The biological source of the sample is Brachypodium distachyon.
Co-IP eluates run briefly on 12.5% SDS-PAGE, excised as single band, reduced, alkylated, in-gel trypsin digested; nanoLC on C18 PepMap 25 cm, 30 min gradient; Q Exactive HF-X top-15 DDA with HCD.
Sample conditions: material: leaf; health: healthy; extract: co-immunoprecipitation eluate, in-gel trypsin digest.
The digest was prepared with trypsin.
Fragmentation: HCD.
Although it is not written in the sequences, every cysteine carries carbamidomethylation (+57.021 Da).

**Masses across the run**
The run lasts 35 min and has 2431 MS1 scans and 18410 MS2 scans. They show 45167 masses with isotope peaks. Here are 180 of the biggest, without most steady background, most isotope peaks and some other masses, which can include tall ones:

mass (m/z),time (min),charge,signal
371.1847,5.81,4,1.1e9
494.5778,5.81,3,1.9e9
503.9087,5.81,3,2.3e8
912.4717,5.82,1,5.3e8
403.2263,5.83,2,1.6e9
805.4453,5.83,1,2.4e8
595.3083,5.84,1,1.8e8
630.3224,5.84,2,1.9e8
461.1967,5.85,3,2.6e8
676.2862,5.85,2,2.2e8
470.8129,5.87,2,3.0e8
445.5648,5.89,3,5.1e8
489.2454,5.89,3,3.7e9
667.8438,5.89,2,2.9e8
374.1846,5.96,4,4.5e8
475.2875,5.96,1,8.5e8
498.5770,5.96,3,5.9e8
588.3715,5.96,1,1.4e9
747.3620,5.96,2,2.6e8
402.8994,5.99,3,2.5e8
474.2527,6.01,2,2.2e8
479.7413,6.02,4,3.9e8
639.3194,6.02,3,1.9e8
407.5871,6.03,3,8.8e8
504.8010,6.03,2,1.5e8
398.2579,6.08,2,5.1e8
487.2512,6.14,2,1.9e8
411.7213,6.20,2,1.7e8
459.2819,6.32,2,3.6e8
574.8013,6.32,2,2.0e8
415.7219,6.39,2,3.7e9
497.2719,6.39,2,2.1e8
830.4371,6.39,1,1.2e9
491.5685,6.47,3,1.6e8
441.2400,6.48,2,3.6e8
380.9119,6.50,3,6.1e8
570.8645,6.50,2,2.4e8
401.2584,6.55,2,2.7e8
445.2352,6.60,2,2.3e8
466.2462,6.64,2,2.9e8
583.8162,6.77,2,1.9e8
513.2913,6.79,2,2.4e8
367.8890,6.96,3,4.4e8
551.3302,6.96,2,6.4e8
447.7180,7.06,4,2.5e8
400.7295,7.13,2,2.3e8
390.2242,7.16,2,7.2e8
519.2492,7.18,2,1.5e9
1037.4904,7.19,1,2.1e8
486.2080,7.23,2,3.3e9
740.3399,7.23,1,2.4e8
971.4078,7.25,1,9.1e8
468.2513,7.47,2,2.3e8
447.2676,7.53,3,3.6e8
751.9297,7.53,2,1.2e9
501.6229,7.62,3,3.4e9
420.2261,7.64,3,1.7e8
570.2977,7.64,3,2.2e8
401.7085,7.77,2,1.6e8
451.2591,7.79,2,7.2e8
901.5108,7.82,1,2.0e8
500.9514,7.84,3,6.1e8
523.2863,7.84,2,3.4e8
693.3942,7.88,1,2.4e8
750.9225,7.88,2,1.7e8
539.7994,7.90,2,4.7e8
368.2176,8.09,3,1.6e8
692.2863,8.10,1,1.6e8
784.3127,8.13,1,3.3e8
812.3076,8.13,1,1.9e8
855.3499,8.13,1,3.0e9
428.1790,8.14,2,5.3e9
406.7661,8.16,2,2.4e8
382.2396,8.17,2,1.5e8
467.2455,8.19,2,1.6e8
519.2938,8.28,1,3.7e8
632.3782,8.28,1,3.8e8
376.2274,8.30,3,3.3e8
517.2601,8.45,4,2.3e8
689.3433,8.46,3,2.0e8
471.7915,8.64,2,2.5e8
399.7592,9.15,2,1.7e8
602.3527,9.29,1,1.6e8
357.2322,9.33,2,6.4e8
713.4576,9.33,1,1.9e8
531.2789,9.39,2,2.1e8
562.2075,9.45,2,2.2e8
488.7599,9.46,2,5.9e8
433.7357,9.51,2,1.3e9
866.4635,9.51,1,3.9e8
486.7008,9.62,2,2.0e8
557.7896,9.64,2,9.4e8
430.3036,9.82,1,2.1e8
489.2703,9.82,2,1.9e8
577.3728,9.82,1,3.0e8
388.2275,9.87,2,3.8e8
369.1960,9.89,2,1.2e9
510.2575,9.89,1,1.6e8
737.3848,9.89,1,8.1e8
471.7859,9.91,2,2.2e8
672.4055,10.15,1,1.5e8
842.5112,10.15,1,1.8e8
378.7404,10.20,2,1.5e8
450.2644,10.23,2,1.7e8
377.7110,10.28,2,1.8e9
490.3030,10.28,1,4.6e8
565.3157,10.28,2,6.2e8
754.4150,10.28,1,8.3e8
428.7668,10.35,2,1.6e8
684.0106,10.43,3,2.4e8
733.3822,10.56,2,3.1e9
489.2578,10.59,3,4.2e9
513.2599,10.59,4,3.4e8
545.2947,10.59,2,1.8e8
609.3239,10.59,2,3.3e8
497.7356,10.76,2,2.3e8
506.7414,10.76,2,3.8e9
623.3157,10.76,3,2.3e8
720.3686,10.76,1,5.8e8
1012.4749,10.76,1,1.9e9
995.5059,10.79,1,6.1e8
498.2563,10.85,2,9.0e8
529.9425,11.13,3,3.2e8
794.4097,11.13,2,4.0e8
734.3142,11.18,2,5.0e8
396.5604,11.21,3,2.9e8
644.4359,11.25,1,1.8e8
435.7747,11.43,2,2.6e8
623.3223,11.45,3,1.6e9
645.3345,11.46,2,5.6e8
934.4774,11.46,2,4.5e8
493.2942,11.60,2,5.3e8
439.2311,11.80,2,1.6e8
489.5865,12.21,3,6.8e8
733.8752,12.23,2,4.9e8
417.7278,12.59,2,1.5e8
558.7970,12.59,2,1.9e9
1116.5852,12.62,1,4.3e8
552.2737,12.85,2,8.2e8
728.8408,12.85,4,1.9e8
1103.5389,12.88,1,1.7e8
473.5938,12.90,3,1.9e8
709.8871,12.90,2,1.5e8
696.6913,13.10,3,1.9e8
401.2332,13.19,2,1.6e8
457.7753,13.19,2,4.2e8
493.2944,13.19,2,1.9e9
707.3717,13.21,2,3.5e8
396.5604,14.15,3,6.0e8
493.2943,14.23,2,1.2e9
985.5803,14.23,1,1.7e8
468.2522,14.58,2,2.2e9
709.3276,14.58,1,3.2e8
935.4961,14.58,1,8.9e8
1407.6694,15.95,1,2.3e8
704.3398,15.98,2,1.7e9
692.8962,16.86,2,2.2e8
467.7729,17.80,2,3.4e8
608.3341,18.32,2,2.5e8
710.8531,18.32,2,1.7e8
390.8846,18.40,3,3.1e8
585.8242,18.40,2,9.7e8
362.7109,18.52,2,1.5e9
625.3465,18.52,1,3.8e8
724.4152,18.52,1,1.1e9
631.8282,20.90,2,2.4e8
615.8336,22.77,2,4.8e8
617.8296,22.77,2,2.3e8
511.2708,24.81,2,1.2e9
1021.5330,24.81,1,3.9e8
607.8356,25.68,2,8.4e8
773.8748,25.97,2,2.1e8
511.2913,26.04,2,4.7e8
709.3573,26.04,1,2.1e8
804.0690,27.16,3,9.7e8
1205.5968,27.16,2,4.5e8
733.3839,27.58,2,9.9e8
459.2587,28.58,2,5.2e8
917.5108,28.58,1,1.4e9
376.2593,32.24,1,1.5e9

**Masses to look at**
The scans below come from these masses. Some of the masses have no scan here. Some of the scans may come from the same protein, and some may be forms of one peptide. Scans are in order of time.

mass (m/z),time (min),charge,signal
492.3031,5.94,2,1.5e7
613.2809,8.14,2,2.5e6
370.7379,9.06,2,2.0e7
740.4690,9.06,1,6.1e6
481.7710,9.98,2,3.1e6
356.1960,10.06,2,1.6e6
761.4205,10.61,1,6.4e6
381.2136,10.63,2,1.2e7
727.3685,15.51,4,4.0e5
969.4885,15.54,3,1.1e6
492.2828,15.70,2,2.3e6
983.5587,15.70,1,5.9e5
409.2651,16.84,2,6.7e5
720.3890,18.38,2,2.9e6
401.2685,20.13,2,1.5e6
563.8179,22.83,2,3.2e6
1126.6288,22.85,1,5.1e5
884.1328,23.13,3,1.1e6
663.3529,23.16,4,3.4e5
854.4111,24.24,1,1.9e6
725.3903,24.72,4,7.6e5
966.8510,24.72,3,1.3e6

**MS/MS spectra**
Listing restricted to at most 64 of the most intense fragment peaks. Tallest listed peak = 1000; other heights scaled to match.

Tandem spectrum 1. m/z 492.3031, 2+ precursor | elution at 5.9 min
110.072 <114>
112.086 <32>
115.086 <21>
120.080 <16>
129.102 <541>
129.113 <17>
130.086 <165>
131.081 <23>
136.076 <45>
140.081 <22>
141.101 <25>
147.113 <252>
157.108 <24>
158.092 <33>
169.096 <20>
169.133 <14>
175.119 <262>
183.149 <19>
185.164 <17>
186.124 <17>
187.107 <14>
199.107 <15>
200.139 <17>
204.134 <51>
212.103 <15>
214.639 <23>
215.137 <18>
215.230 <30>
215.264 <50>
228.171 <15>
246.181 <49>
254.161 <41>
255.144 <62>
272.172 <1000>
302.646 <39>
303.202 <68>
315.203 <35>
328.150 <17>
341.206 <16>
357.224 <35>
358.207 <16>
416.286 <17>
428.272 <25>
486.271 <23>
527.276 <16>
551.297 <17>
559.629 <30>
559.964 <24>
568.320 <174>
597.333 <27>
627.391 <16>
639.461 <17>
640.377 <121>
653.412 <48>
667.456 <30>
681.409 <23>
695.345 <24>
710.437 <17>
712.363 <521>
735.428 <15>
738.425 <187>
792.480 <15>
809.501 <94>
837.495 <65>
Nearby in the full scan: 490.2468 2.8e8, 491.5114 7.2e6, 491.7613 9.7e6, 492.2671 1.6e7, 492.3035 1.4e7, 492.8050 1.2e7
Peptide: RVTPNIGVK
Conf.: 99%
Source protein: Small ribosomal subunit protein uS7c (rps7, B3TN94)
Ion assignments: 147.113 (y1+); 246.181 (y2+); 303.202 (y3+); 416.286 (y4+); 357.224 (b3+); 568.320 (b5+); 681.409 (b6+); 341.206 (b6++); 738.425 (b7+); 837.495 (b8+); 129.102 (y1-H2O+); 130.086 (y1-NH3+); 228.171 (y2-H2O+); 551.297 (b5-NH3+); 129.113 (a1+); 653.412 (a6+); 809.501 (a8+); 112.086 (imm(R-NH3))

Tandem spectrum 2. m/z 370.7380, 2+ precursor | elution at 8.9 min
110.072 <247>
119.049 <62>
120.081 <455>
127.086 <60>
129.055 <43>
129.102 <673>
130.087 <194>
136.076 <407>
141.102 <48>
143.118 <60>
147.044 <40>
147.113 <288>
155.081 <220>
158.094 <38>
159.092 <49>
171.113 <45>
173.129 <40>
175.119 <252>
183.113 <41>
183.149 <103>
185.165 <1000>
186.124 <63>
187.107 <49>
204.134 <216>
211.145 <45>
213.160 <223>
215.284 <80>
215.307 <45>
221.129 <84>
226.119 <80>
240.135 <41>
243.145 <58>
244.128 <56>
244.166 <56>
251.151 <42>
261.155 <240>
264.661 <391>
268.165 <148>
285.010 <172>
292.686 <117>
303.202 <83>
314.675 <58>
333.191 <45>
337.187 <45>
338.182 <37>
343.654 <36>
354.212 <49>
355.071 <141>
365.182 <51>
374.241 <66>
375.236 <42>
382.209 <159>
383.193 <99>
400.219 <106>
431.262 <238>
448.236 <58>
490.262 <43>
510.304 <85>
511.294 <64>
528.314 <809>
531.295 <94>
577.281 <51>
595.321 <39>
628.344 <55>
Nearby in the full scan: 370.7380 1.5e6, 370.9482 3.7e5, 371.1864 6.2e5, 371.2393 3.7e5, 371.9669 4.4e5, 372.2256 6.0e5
Peptide: VLPGLNK
Conf.: 99%
Source protein: Salt stress root protein RS1 (LOC100841422, I1HDL9)
Ion assignments: 147.113 (y1+); 261.155 (y2+); 374.241 (y3+); 431.262 (y4+); 528.314 (y5+); 264.661 (y5++); 213.160 (b2+); 129.102 (y1-H2O+); 130.087 (y1-NH3+); 243.145 (y2-H2O+); 244.128 (y2-NH3+); 185.165 (a2+); 268.165 (LPG internal); 382.209 (PGLN internal)

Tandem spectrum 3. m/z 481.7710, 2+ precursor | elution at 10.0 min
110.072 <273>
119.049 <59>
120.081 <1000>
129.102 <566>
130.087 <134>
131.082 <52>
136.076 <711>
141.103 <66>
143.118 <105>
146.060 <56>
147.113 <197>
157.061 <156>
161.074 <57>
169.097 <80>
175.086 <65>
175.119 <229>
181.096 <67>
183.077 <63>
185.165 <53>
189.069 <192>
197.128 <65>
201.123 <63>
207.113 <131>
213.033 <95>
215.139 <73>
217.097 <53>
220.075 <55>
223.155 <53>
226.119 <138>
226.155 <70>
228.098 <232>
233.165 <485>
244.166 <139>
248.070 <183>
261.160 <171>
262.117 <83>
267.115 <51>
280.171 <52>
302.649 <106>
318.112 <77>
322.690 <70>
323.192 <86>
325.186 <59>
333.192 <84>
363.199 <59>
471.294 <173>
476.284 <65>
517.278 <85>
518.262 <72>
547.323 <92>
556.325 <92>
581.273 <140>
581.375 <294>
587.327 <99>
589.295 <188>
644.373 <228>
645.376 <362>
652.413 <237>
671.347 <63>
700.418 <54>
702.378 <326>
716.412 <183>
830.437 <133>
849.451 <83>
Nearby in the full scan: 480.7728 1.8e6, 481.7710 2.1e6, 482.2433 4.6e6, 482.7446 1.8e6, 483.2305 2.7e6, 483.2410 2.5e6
Peptide: LFLANQEK
Conf.: 98%
Source protein: Clathrin light chain (LOC100829679, I1GV07)
Ion assignments: 147.113 (y1+); 518.262 (y4+); 589.295 (y5+); 702.378 (y6+); 849.451 (y7+); 261.160 (b2+); 129.102 (y1-H2O+); 130.087 (y1-NH3+); 233.165 (a2+); 120.081 (imm(F))

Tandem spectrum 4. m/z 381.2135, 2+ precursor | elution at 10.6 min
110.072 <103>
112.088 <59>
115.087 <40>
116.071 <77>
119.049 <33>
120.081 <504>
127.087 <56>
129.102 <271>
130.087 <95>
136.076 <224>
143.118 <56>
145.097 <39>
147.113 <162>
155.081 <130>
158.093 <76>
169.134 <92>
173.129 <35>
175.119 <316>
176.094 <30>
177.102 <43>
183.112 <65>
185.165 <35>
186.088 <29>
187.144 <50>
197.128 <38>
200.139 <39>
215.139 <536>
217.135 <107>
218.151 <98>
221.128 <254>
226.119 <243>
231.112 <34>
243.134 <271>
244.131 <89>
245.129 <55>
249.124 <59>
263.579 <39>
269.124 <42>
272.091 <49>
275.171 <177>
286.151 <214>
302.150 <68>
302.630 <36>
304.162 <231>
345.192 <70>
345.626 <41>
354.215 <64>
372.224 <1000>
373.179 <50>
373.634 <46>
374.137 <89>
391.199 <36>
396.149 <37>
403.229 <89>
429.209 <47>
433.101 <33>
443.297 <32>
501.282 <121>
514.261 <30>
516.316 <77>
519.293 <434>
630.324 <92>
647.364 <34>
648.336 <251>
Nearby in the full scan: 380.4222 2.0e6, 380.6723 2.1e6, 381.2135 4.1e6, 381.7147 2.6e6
Peptide: IEFPGAK
Conf.: 99%
Source protein: Salt stress root protein RS1 (LOC100841422, I1HDL9)
Ion assignments: 147.113 (y1+); 218.151 (y2+); 275.171 (y3+); 372.224 (y4+); 519.293 (y5+); 648.336 (y6+); 243.134 (b2+); 129.102 (y1-H2O+); 130.087 (y1-NH3+); 200.139 (y2-H2O+); 354.215 (y4-H2O+); 630.324 (y6-H2O+); 215.139 (a2+); 127.087 (PG-CO internal); 155.081 (PG internal); 217.135 (FP-CO internal); 226.119 (PGA internal); 245.129 (FP internal); 302.150 (FPG internal); 120.081 (imm(F))

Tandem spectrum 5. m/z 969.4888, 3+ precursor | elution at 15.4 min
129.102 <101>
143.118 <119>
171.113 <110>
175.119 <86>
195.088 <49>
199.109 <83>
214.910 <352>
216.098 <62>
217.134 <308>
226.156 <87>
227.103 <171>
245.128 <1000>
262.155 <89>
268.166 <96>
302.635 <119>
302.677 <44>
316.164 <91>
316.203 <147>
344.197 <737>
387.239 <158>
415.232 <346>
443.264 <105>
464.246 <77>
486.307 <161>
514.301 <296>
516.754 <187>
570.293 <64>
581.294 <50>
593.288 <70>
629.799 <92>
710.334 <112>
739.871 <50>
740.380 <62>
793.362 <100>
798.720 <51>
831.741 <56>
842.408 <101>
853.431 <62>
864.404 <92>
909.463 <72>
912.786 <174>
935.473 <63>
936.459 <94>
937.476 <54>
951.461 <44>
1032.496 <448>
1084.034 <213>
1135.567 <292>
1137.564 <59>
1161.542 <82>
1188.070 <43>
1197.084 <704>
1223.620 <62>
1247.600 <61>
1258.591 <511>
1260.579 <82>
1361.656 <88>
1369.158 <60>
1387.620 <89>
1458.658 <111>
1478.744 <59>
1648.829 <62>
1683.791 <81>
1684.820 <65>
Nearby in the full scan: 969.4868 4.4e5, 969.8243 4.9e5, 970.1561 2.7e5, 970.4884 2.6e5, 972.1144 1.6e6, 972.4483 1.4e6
Peptide: VAPFVPEPKEEPKAEPEPAAAEETTSR
Conf.: 99%
Source protein: Salt stress root protein RS1 (LOC100841422, I1HDL9)
Ion assignments: 175.119 (y1+); 262.155 (y2+); 464.246 (y4+); 593.288 (y5+); 793.362 (y7+); 864.404 (y8+); 1032.496 (y10+); 516.754 (y10++); 1161.542 (y11+); 1258.591 (y12+); 629.799 (y12++); 1387.620 (y13+); 1458.658 (y14+); 1683.791 (y16+); 842.408 (y16++); 1084.034 (y20++); 1197.084 (y22++); 912.786 (y25+++); 936.459 (y26+++); 171.113 (b2+); 268.166 (b3+); 415.232 (b4+); 514.301 (b5+); 1223.620 (b11+); 1648.829 (b15+); 245.128 (y2-NH3+); 1188.070 (y22-H2O++); 143.118 (a2+); 387.239 (a4+); 486.307 (a5+); 199.109 (PE-CO internal); 226.156 (PK internal); 227.103 (PE internal); 316.164 (APF internal); 344.197 (PFV internal); 570.293 (PFVPE internal); 581.294 (PEPKE internal); 710.334 (PEPKEE internal)

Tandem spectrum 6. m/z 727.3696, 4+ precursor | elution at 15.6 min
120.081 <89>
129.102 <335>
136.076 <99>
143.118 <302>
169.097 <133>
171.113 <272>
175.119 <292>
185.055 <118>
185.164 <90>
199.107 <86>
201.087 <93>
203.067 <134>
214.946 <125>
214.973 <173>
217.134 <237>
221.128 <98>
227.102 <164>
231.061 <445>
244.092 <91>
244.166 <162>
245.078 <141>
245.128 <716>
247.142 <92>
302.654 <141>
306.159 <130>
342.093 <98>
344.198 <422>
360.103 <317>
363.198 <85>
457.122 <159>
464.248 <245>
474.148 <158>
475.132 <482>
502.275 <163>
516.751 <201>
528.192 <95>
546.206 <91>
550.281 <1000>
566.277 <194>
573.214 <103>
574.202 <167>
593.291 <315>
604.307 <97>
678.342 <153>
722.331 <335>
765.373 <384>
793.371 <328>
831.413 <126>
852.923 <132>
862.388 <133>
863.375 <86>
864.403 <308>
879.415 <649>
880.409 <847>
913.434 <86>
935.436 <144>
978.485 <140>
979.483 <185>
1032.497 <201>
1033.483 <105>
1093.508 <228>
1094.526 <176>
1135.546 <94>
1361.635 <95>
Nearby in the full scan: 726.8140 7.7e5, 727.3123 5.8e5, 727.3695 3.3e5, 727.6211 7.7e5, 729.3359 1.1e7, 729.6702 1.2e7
The same neutral mass as scan 5, at another charge and at about the same time. Recurring here: scan 5's b2+, y1+, y4+, y5+, y7+, y8+, y10+ and y10++.
Peptide: VAPFVPEPKEEPKAEPEPAAAEETTSR
Conf.: 90%
Source protein: Salt stress root protein RS1 (LOC100841422, I1HDL9)
Ion assignments: 175.119 (y1+); 363.198 (y3+); 464.248 (y4+); 593.291 (y5+); 722.331 (y6+); 793.371 (y7+); 864.403 (y8+); 935.436 (y9+); 1032.497 (y10+); 516.751 (y10++); 831.413 (y23+++); 171.113 (b2+); 550.281 (b15+++); 245.128 (y2-NH3+); 143.118 (a2+); 344.198 (PFV internal); 120.081 (imm(F))
Probable co-eluting peptide: DDENVNSQPFMR, charge 2, m/z 726.32; its peaks: 231.061 (b2+); 306.159 (y2+); 360.103 (b3+); 474.148 (b4+); 573.214 (b5+); 678.342 (y5+); 765.373 (y6+); 879.415 (y7+); 978.485 (y8+)

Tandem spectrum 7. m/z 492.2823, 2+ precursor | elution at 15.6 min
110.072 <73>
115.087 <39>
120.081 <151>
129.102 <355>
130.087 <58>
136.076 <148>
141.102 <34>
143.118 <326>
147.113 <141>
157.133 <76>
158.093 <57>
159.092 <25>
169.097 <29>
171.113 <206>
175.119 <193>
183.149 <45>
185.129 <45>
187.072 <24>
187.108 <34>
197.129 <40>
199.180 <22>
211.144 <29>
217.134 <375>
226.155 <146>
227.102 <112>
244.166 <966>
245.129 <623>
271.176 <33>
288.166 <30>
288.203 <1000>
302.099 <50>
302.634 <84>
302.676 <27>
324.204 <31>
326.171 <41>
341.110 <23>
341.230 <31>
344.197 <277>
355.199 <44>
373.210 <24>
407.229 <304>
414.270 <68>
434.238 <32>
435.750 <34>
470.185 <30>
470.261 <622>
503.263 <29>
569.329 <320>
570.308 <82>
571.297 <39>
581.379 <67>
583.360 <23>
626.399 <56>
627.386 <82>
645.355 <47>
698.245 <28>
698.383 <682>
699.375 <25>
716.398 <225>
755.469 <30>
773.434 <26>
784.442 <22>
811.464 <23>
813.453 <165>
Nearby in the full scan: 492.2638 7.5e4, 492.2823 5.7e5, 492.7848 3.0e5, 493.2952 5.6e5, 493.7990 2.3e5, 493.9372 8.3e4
Peptide: VAPFVPEPK
Conf.: 99%
Source protein: Salt stress root protein RS1 (LOC100841422, I1HDL9)
Ion assignments: 147.113 (y1+); 244.166 (y2+); 373.210 (y3+); 470.261 (y4+); 569.329 (y5+); 716.398 (y6+); 813.453 (y7+); 407.229 (y7++); 171.113 (b2+); 129.102 (y1-H2O+); 130.087 (y1-NH3+); 226.155 (y2-H2O+); 355.199 (y3-H2O+); 698.383 (y6-H2O+); 699.375 (y6-NH3+); 434.238 (y8-NH3++); 143.118 (a2+); 141.102 (AP-CO internal); 169.097 (AP internal); 197.129 (VP internal); 217.134 (PF-CO internal); 227.102 (PE internal); 245.129 (PF internal); 326.171 (VPE internal); 344.197 (PFV internal); 120.081 (imm(F))

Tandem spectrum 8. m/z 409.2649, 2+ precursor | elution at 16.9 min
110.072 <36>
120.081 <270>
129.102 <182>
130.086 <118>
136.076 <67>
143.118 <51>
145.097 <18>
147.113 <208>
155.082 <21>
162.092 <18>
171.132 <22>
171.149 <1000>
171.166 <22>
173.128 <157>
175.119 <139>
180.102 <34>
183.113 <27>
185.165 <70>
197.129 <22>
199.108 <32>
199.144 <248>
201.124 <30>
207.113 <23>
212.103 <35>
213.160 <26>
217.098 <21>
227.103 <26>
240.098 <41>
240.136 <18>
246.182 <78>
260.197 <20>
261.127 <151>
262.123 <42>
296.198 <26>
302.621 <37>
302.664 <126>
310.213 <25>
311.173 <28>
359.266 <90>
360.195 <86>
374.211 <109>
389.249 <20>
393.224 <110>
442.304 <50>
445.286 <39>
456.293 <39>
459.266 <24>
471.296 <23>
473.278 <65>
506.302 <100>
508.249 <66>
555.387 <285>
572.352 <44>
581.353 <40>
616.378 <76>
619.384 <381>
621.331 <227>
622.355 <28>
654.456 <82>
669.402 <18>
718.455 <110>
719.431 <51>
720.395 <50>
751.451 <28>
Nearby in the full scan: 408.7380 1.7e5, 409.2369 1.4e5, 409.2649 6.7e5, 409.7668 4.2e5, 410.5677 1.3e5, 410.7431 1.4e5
Peptide: VVIM[+15.9949]LVK
Conf.: 99%
Source protein: 6-phosphogluconate dehydrogenase, decarboxylating (LOC100836182, I1H1C2)
Ion assignments: 147.113 (y1+); 246.182 (y2+); 359.266 (y3+); 506.302 (y4+); 619.384 (y5+); 718.455 (y6+); 199.144 (b2+); 459.266 (b4+); 572.352 (b5+); 129.102 (y1-H2O+); 130.086 (y1-NH3+); 442.304 (y4-CH4SO+); 555.387 (y5-CH4SO+); 654.456 (y6-CH4SO+); 171.149 (a2+); 185.165 (VI-CO internal); 213.160 (VI internal); 261.127 (IM[+15.9949] internal); 360.195 (VIM[+15.9949] internal); 374.211 (IM[+15.9949]L internal); 473.278 (VIM[+15.9949]L internal)

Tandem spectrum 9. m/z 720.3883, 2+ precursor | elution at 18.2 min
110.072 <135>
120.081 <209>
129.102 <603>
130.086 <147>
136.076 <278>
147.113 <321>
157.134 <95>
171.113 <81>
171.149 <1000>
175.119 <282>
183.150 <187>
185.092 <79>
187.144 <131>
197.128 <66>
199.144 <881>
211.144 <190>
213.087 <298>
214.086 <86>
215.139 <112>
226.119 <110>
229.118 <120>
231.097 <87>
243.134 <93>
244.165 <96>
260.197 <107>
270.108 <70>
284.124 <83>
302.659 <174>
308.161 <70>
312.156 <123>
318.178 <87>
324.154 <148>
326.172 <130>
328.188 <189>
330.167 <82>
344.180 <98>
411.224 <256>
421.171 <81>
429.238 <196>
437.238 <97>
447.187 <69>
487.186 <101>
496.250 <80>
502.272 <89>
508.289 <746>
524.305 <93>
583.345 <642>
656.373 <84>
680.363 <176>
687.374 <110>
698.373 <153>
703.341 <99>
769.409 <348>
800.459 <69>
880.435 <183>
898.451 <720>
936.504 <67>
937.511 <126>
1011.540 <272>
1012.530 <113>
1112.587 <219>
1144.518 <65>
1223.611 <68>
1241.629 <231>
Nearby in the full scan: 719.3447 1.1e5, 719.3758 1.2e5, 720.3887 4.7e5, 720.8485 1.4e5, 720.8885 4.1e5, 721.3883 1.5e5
Peptide: VVETIEAS[+27.9949]PPEIK
Conf.: 90%
Source protein: Salt stress root protein RS1 (LOC100841422, I1HDL9)
Ion assignments: 147.113 (y1+); 260.197 (y2+); 583.345 (y5+); 698.373 (y6+); 769.409 (y7+); 898.451 (y8+); 1011.540 (y9+); 1112.587 (y10+); 1241.629 (y11+); 199.144 (b2+); 328.188 (b3+); 429.238 (b4+); 129.102 (y1-H2O+); 130.086 (y1-NH3+); 680.363 (y6-H2O+); 880.435 (y8-H2O+); 1223.611 (y11-H2O+); 411.224 (b4-H2O+); 524.305 (b5-H2O+); 171.149 (a2+); 185.092 (S[+27.9949]P-CO internal); 187.144 (TI-CO internal); 197.128 (TI-H2O internal); 213.087 (S[+27.9949]P internal); 215.139 (TI internal); 229.118 (VE internal); 231.097 (ET internal); 243.134 (IE internal); 284.124 (AS[+27.9949]P internal); 312.156 (VET-H2O internal); 324.154 (PPE internal); 326.172 (ETI-H2O internal); 330.167 (VET internal); 344.180 (ETI internal); 437.238 (PPEI internal)

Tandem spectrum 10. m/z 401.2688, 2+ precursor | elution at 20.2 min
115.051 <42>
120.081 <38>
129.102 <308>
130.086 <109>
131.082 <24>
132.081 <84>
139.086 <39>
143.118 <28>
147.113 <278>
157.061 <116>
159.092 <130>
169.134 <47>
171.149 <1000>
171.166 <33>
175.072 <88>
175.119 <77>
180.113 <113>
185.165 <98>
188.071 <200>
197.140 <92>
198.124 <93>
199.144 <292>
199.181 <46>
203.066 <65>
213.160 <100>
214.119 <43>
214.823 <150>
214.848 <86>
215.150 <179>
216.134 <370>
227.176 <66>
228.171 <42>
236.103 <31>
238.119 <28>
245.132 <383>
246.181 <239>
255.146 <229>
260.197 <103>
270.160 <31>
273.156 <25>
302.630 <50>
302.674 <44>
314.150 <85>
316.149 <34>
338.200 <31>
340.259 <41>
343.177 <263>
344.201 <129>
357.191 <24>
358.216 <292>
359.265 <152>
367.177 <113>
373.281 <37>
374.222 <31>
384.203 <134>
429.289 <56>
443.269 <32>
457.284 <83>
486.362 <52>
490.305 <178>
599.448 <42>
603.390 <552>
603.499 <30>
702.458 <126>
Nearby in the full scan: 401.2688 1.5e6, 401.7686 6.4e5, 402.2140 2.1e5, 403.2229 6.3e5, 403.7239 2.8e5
Relative to scan 8, the neutral mass is about 15.99 Da lighter. Shared peaks include scan 8's b2+, y1+, y2+ and y3+. Shifted by that mass: that scan's b4+ to 443.269, y4+ to 490.305, y5+ to 603.390, y6+ to 702.458.
Peptide: VVIMLVK
Conf.: 99%
Source protein: 6-phosphogluconate dehydrogenase, decarboxylating (LOC100836182, I1H1C2)
Ion assignments: 147.113 (y1+); 246.181 (y2+); 359.265 (y3+); 490.305 (y4+); 603.390 (y5+); 702.458 (y6+); 199.144 (b2+); 443.269 (b4+); 129.102 (y1-H2O+); 130.086 (y1-NH3+); 228.171 (y2-H2O+); 171.149 (a2+); 344.201 (VIM internal); 358.216 (IML internal); 457.284 (VIML internal)

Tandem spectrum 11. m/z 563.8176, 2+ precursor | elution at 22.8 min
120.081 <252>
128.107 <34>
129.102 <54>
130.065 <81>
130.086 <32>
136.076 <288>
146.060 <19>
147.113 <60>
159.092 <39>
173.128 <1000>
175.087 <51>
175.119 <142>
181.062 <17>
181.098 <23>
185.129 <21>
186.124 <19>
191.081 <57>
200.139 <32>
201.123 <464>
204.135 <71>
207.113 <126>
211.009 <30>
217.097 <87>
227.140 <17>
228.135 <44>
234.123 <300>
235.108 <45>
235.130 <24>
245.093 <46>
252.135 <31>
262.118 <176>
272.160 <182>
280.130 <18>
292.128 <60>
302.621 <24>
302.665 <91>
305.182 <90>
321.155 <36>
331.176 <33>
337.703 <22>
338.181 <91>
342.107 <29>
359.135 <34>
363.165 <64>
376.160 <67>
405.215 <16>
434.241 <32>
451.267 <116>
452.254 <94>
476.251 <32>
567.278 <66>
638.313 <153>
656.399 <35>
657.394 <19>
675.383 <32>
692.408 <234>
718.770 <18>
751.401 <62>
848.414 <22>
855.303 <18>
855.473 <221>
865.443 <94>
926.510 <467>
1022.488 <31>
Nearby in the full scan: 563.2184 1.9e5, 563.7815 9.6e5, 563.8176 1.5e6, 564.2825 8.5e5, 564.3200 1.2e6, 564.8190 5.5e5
Peptide: SLAYQILYR
Conf.: 99%
Source protein: Small ribosomal subunit protein uS7c (rps7, B3TN94)
Ion assignments: 175.119 (y1+); 338.181 (y2+); 451.267 (y3+); 692.408 (y5+); 855.473 (y6+); 926.510 (y7+); 201.123 (b2+); 272.160 (b3+); 321.155 (y2-NH3+); 434.241 (y3-NH3+); 675.383 (y5-NH3+); 173.128 (a2+); 185.129 (LA internal); 207.113 (AY-CO internal); 235.108 (AY internal); 292.128 (YQ internal); 363.165 (AYQ internal); 405.215 (YQI internal); 476.251 (LAYQ internal); 136.076 (imm(Y))
Probable co-eluting peptide: NFNIADFTGK, charge 2, m/z 563.78; its peaks: 147.113 (y1+); 204.135 (y2+); 262.118 (b2+); 305.182 (y3+); 376.160 (b3+); 452.254 (y4+); 567.278 (y5+); 638.313 (y6+); 751.401 (y7+); 865.443 (y8+)

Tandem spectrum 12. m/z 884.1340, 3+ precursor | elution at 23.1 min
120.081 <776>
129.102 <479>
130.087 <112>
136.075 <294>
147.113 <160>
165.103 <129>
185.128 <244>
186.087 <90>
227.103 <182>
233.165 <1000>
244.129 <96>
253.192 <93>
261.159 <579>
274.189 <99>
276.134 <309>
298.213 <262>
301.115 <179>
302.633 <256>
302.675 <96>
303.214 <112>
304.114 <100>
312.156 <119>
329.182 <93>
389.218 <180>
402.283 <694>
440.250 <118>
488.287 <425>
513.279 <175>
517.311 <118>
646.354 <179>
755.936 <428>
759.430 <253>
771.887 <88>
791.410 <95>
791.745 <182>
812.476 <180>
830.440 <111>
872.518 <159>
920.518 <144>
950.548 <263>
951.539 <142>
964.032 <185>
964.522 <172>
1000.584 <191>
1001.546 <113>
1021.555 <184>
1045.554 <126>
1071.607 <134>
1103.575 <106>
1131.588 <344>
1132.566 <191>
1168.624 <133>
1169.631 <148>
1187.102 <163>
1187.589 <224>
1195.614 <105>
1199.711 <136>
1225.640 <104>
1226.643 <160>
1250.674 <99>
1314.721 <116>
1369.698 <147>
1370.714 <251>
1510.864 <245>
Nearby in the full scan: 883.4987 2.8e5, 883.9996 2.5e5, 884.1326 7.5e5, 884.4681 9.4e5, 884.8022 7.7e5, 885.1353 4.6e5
Peptide: IFQGDYSTDLPVDKAQLIEDVRK
Conf.: 99%
Source protein: 6-phosphogluconate dehydrogenase, decarboxylating (LOC100836182, I1H1C2)
Ion assignments: 147.113 (y1+); 303.214 (y2+); 402.283 (y3+); 517.311 (y4+); 646.354 (y5+); 759.430 (y6+); 872.518 (y7+); 1000.584 (y8+); 1071.607 (y9+); 1199.711 (y10+); 1314.721 (y11+); 1510.864 (y13+); 755.936 (y13++); 812.476 (y14++); 920.518 (y16++); 964.032 (y17++); 1045.554 (y18++); 1131.588 (y20++); 1195.614 (y21++); 261.159 (b2+); 389.218 (b3+); 129.102 (y1-H2O+); 130.087 (y1-NH3+); 1187.102 (y21-NH3++); 233.165 (a2+); 186.087 (QG internal); 244.129 (DK internal); 276.134 (FQ internal); 301.115 (QGD internal); 304.114 (STD internal); 312.156 (PVD internal); 440.250 (PVDK internal); 120.081 (imm(F)); 136.075 (imm(Y))

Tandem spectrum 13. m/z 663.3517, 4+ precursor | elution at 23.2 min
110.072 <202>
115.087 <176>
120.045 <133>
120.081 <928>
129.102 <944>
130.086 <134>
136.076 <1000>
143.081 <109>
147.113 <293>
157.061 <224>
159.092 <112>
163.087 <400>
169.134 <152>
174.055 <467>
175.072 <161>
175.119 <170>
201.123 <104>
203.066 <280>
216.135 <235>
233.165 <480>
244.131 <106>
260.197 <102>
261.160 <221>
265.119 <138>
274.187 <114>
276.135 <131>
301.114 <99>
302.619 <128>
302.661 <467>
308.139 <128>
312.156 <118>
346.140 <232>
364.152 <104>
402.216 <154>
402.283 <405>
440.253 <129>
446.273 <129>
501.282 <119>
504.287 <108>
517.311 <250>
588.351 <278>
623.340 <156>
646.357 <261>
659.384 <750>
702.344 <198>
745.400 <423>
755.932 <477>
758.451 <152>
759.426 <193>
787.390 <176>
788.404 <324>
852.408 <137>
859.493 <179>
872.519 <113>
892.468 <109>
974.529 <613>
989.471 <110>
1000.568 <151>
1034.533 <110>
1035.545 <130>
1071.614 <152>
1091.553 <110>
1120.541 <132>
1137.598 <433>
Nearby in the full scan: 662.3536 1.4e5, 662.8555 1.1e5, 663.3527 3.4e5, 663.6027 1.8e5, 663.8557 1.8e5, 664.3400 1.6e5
The same neutral mass as scan 12, in a different charge state and at about the same time. The peaks in common include scan 12's y3+, y4+, y5+, y6+, y7+, y8+, y9+ and y13++.
Peptide: IFQGDYSTDLPVDKAQLIEDVRK
Conf.: 90%
Source protein: 6-phosphogluconate dehydrogenase, decarboxylating (LOC100836182, I1H1C2)
Ion assignments: 147.113 (y1+); 402.283 (y3+); 517.311 (y4+); 646.357 (y5+); 759.426 (y6+); 872.519 (y7+); 1000.568 (y8+); 1071.614 (y9+); 755.932 (y13++); 504.287 (y13+++); 261.160 (b2+); 129.102 (y1-H2O+); 130.086 (y1-NH3+); 233.165 (a2+); 301.114 (QGD internal); 312.156 (PVD internal); 440.253 (PVDK internal); 120.081 (imm(F)); 136.076 (imm(Y))

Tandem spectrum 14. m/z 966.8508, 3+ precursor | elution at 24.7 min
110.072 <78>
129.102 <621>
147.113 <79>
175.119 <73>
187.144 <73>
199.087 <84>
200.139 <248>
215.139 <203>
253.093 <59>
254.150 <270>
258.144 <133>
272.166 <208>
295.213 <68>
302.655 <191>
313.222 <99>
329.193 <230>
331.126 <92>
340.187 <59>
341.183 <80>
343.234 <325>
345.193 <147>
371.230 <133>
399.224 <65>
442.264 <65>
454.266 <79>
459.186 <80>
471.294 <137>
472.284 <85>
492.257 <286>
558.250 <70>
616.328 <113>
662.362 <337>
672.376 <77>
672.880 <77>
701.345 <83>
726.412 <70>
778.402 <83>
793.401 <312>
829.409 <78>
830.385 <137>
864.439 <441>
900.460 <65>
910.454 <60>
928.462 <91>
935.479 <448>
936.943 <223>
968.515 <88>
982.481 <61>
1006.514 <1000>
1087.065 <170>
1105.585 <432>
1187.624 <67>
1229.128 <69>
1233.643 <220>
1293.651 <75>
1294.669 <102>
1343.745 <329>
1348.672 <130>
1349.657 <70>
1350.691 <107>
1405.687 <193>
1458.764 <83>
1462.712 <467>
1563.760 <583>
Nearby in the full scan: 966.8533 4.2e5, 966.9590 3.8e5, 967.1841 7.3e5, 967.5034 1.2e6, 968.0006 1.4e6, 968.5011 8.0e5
Peptide: AKIEGNLPLYGFHDPASFVNSIQKPR
Conf.: 90%
Source protein: 6-phosphogluconate dehydrogenase, decarboxylating (LOC100836182, I1H1C2)
Ion assignments: 175.119 (y1+); 1343.745 (y12+); 672.376 (y12++); 1458.764 (y13+); 900.460 (y16++); 1087.065 (y19++); 1229.128 (y22++); 1293.651 (y23++); 200.139 (b2+); 313.222 (b3+); 442.264 (b4+); 726.412 (b7+); 778.402 (b14++); 295.213 (b3-H2O+); 110.072 (imm(H)); 672.880 (y12++ M+1)

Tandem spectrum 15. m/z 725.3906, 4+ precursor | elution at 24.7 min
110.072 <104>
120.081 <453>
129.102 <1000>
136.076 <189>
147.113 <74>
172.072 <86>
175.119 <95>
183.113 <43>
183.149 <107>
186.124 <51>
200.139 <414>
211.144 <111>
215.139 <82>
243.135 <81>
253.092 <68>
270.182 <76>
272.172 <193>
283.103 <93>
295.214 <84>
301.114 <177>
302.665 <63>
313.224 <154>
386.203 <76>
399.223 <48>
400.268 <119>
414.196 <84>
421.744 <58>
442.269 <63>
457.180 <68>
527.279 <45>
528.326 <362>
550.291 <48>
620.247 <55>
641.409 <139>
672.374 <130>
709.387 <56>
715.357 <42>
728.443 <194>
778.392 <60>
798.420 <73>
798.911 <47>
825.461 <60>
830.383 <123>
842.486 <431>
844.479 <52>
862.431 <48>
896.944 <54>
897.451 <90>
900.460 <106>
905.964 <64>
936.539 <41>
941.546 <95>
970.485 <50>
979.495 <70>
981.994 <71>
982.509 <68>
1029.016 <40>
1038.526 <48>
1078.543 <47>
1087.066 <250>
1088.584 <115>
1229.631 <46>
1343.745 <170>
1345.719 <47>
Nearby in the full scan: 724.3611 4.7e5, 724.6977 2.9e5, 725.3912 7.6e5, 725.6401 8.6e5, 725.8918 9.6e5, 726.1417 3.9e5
The same neutral mass as scan 14, at another charge and at about the same time. Recurring here: scan 14's b3+, b4+, b14++, y1+, y12+, y12++, y16++ and y19++.
Peptide: AKIEGNLPLYGFHDPASFVNSIQKPR
Conf.: 99%
Source protein: 6-phosphogluconate dehydrogenase, decarboxylating (LOC100836182, I1H1C2)
Ion assignments: 175.119 (y1+); 272.172 (y2+); 400.268 (y3+); 528.326 (y4+); 641.409 (y5+); 728.443 (y6+); 842.486 (y7+); 421.744 (y7++); 941.546 (y8+); 1343.745 (y12+); 672.374 (y12++); 798.420 (y14++); 900.460 (y16++); 981.994 (y17++); 1038.526 (y18++); 1087.066 (y19++); 200.139 (b2+); 313.224 (b3+); 442.269 (b4+); 936.539 (b9+); 778.392 (b14++); 905.964 (b17++); 979.495 (b18++); 1029.016 (b19++); 825.461 (y7-NH3+); 1078.543 (y19-NH3++); 183.113 (b2-NH3+); 295.214 (b3-H2O+); 709.387 (b7-NH3+); 896.944 (b17-H2O++); 897.451 (b17-NH3++); 970.485 (b18-H2O++); 172.072 (GN internal); 183.149 (LP-CO internal); 211.144 (LP internal); 215.139 (IE-CO internal); 243.135 (IE internal); 253.092 (HD internal); 283.103 (EGN-H2O internal); 301.114 (EGN internal); 414.196 (IEGN internal); 457.180 (GFHD internal); 715.357 (PLYGFH internal); 110.072 (imm(H)); 120.081 (imm(F)); 136.076 (imm(Y))

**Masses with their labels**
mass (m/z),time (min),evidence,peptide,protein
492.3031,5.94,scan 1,RVTPNIGVK,rps7
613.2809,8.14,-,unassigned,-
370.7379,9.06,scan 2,VLPGLNK,Salt stress root protein RS1 (I1HDL9)
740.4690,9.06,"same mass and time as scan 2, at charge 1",VLPGLNK,Salt stress root protein RS1 (I1HDL9)
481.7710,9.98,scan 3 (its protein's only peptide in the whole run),LFLANQEK,Clathrin light chain (I1GV07) (rests on one peptide)
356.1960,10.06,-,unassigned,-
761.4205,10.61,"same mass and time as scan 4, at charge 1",IEFPGAK,Salt stress root protein RS1 (I1HDL9)
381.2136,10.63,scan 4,IEFPGAK,Salt stress root protein RS1 (I1HDL9)
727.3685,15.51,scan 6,VAPFVPEPKEEPKAEPEPAAAEETTSR,Salt stress root protein RS1 (I1HDL9)
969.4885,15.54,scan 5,VAPFVPEPKEEPKAEPEPAAAEETTSR,Salt stress root protein RS1 (I1HDL9)
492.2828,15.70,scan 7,VAPFVPEPK,Salt stress root protein RS1 (I1HDL9)
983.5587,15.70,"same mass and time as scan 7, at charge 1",VAPFVPEPK,Salt stress root protein RS1 (I1HDL9)
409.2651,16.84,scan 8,VVIM[+15.9949]LVK,"6-phosphogluconate dehydrogenase, decarboxylating (I1H1C2)"
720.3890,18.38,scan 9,VVETIEAS[+27.9949]PPEIK,Salt stress root protein RS1 (I1HDL9)
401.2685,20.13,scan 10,VVIMLVK,"6-phosphogluconate dehydrogenase, decarboxylating (I1H1C2)"
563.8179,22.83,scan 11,SLAYQILYR,rps7
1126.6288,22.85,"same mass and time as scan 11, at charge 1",SLAYQILYR,rps7
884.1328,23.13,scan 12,IFQGDYSTDLPVDKAQLIEDVRK,"6-phosphogluconate dehydrogenase, decarboxylating (I1H1C2)"
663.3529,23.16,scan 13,IFQGDYSTDLPVDKAQLIEDVRK,"6-phosphogluconate dehydrogenase, decarboxylating (I1H1C2)"
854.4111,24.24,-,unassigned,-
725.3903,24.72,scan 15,AKIEGNLPLYGFHDPASFVNSIQKPR,"6-phosphogluconate dehydrogenase, decarboxylating (I1H1C2)"
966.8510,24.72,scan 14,AKIEGNLPLYGFHDPASFVNSIQKPR,"6-phosphogluconate dehydrogenase, decarboxylating (I1H1C2)"

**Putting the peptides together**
- Scans 1 and 11: 2 peptides of Small ribosomal subunit protein uS7c (rps7, B3TN94). These scans cover residues 37-45 and 68-76 of its 156 residues.
- Scans 2, 4, 5, 6, 7 and 9: 5 peptides of Salt stress root protein RS1 (LOC100841422, I1HDL9). These scans cover residues 9-15, 53-65, 93-99 and 124-150 of its 194 residues.
- Scans 8, 10, 12, 13, 14 and 15: 3 peptides of 6-phosphogluconate dehydrogenase, decarboxylating (LOC100836182, I1H1C2). These scans cover residues 46-78 and 306-328 of its 479 residues.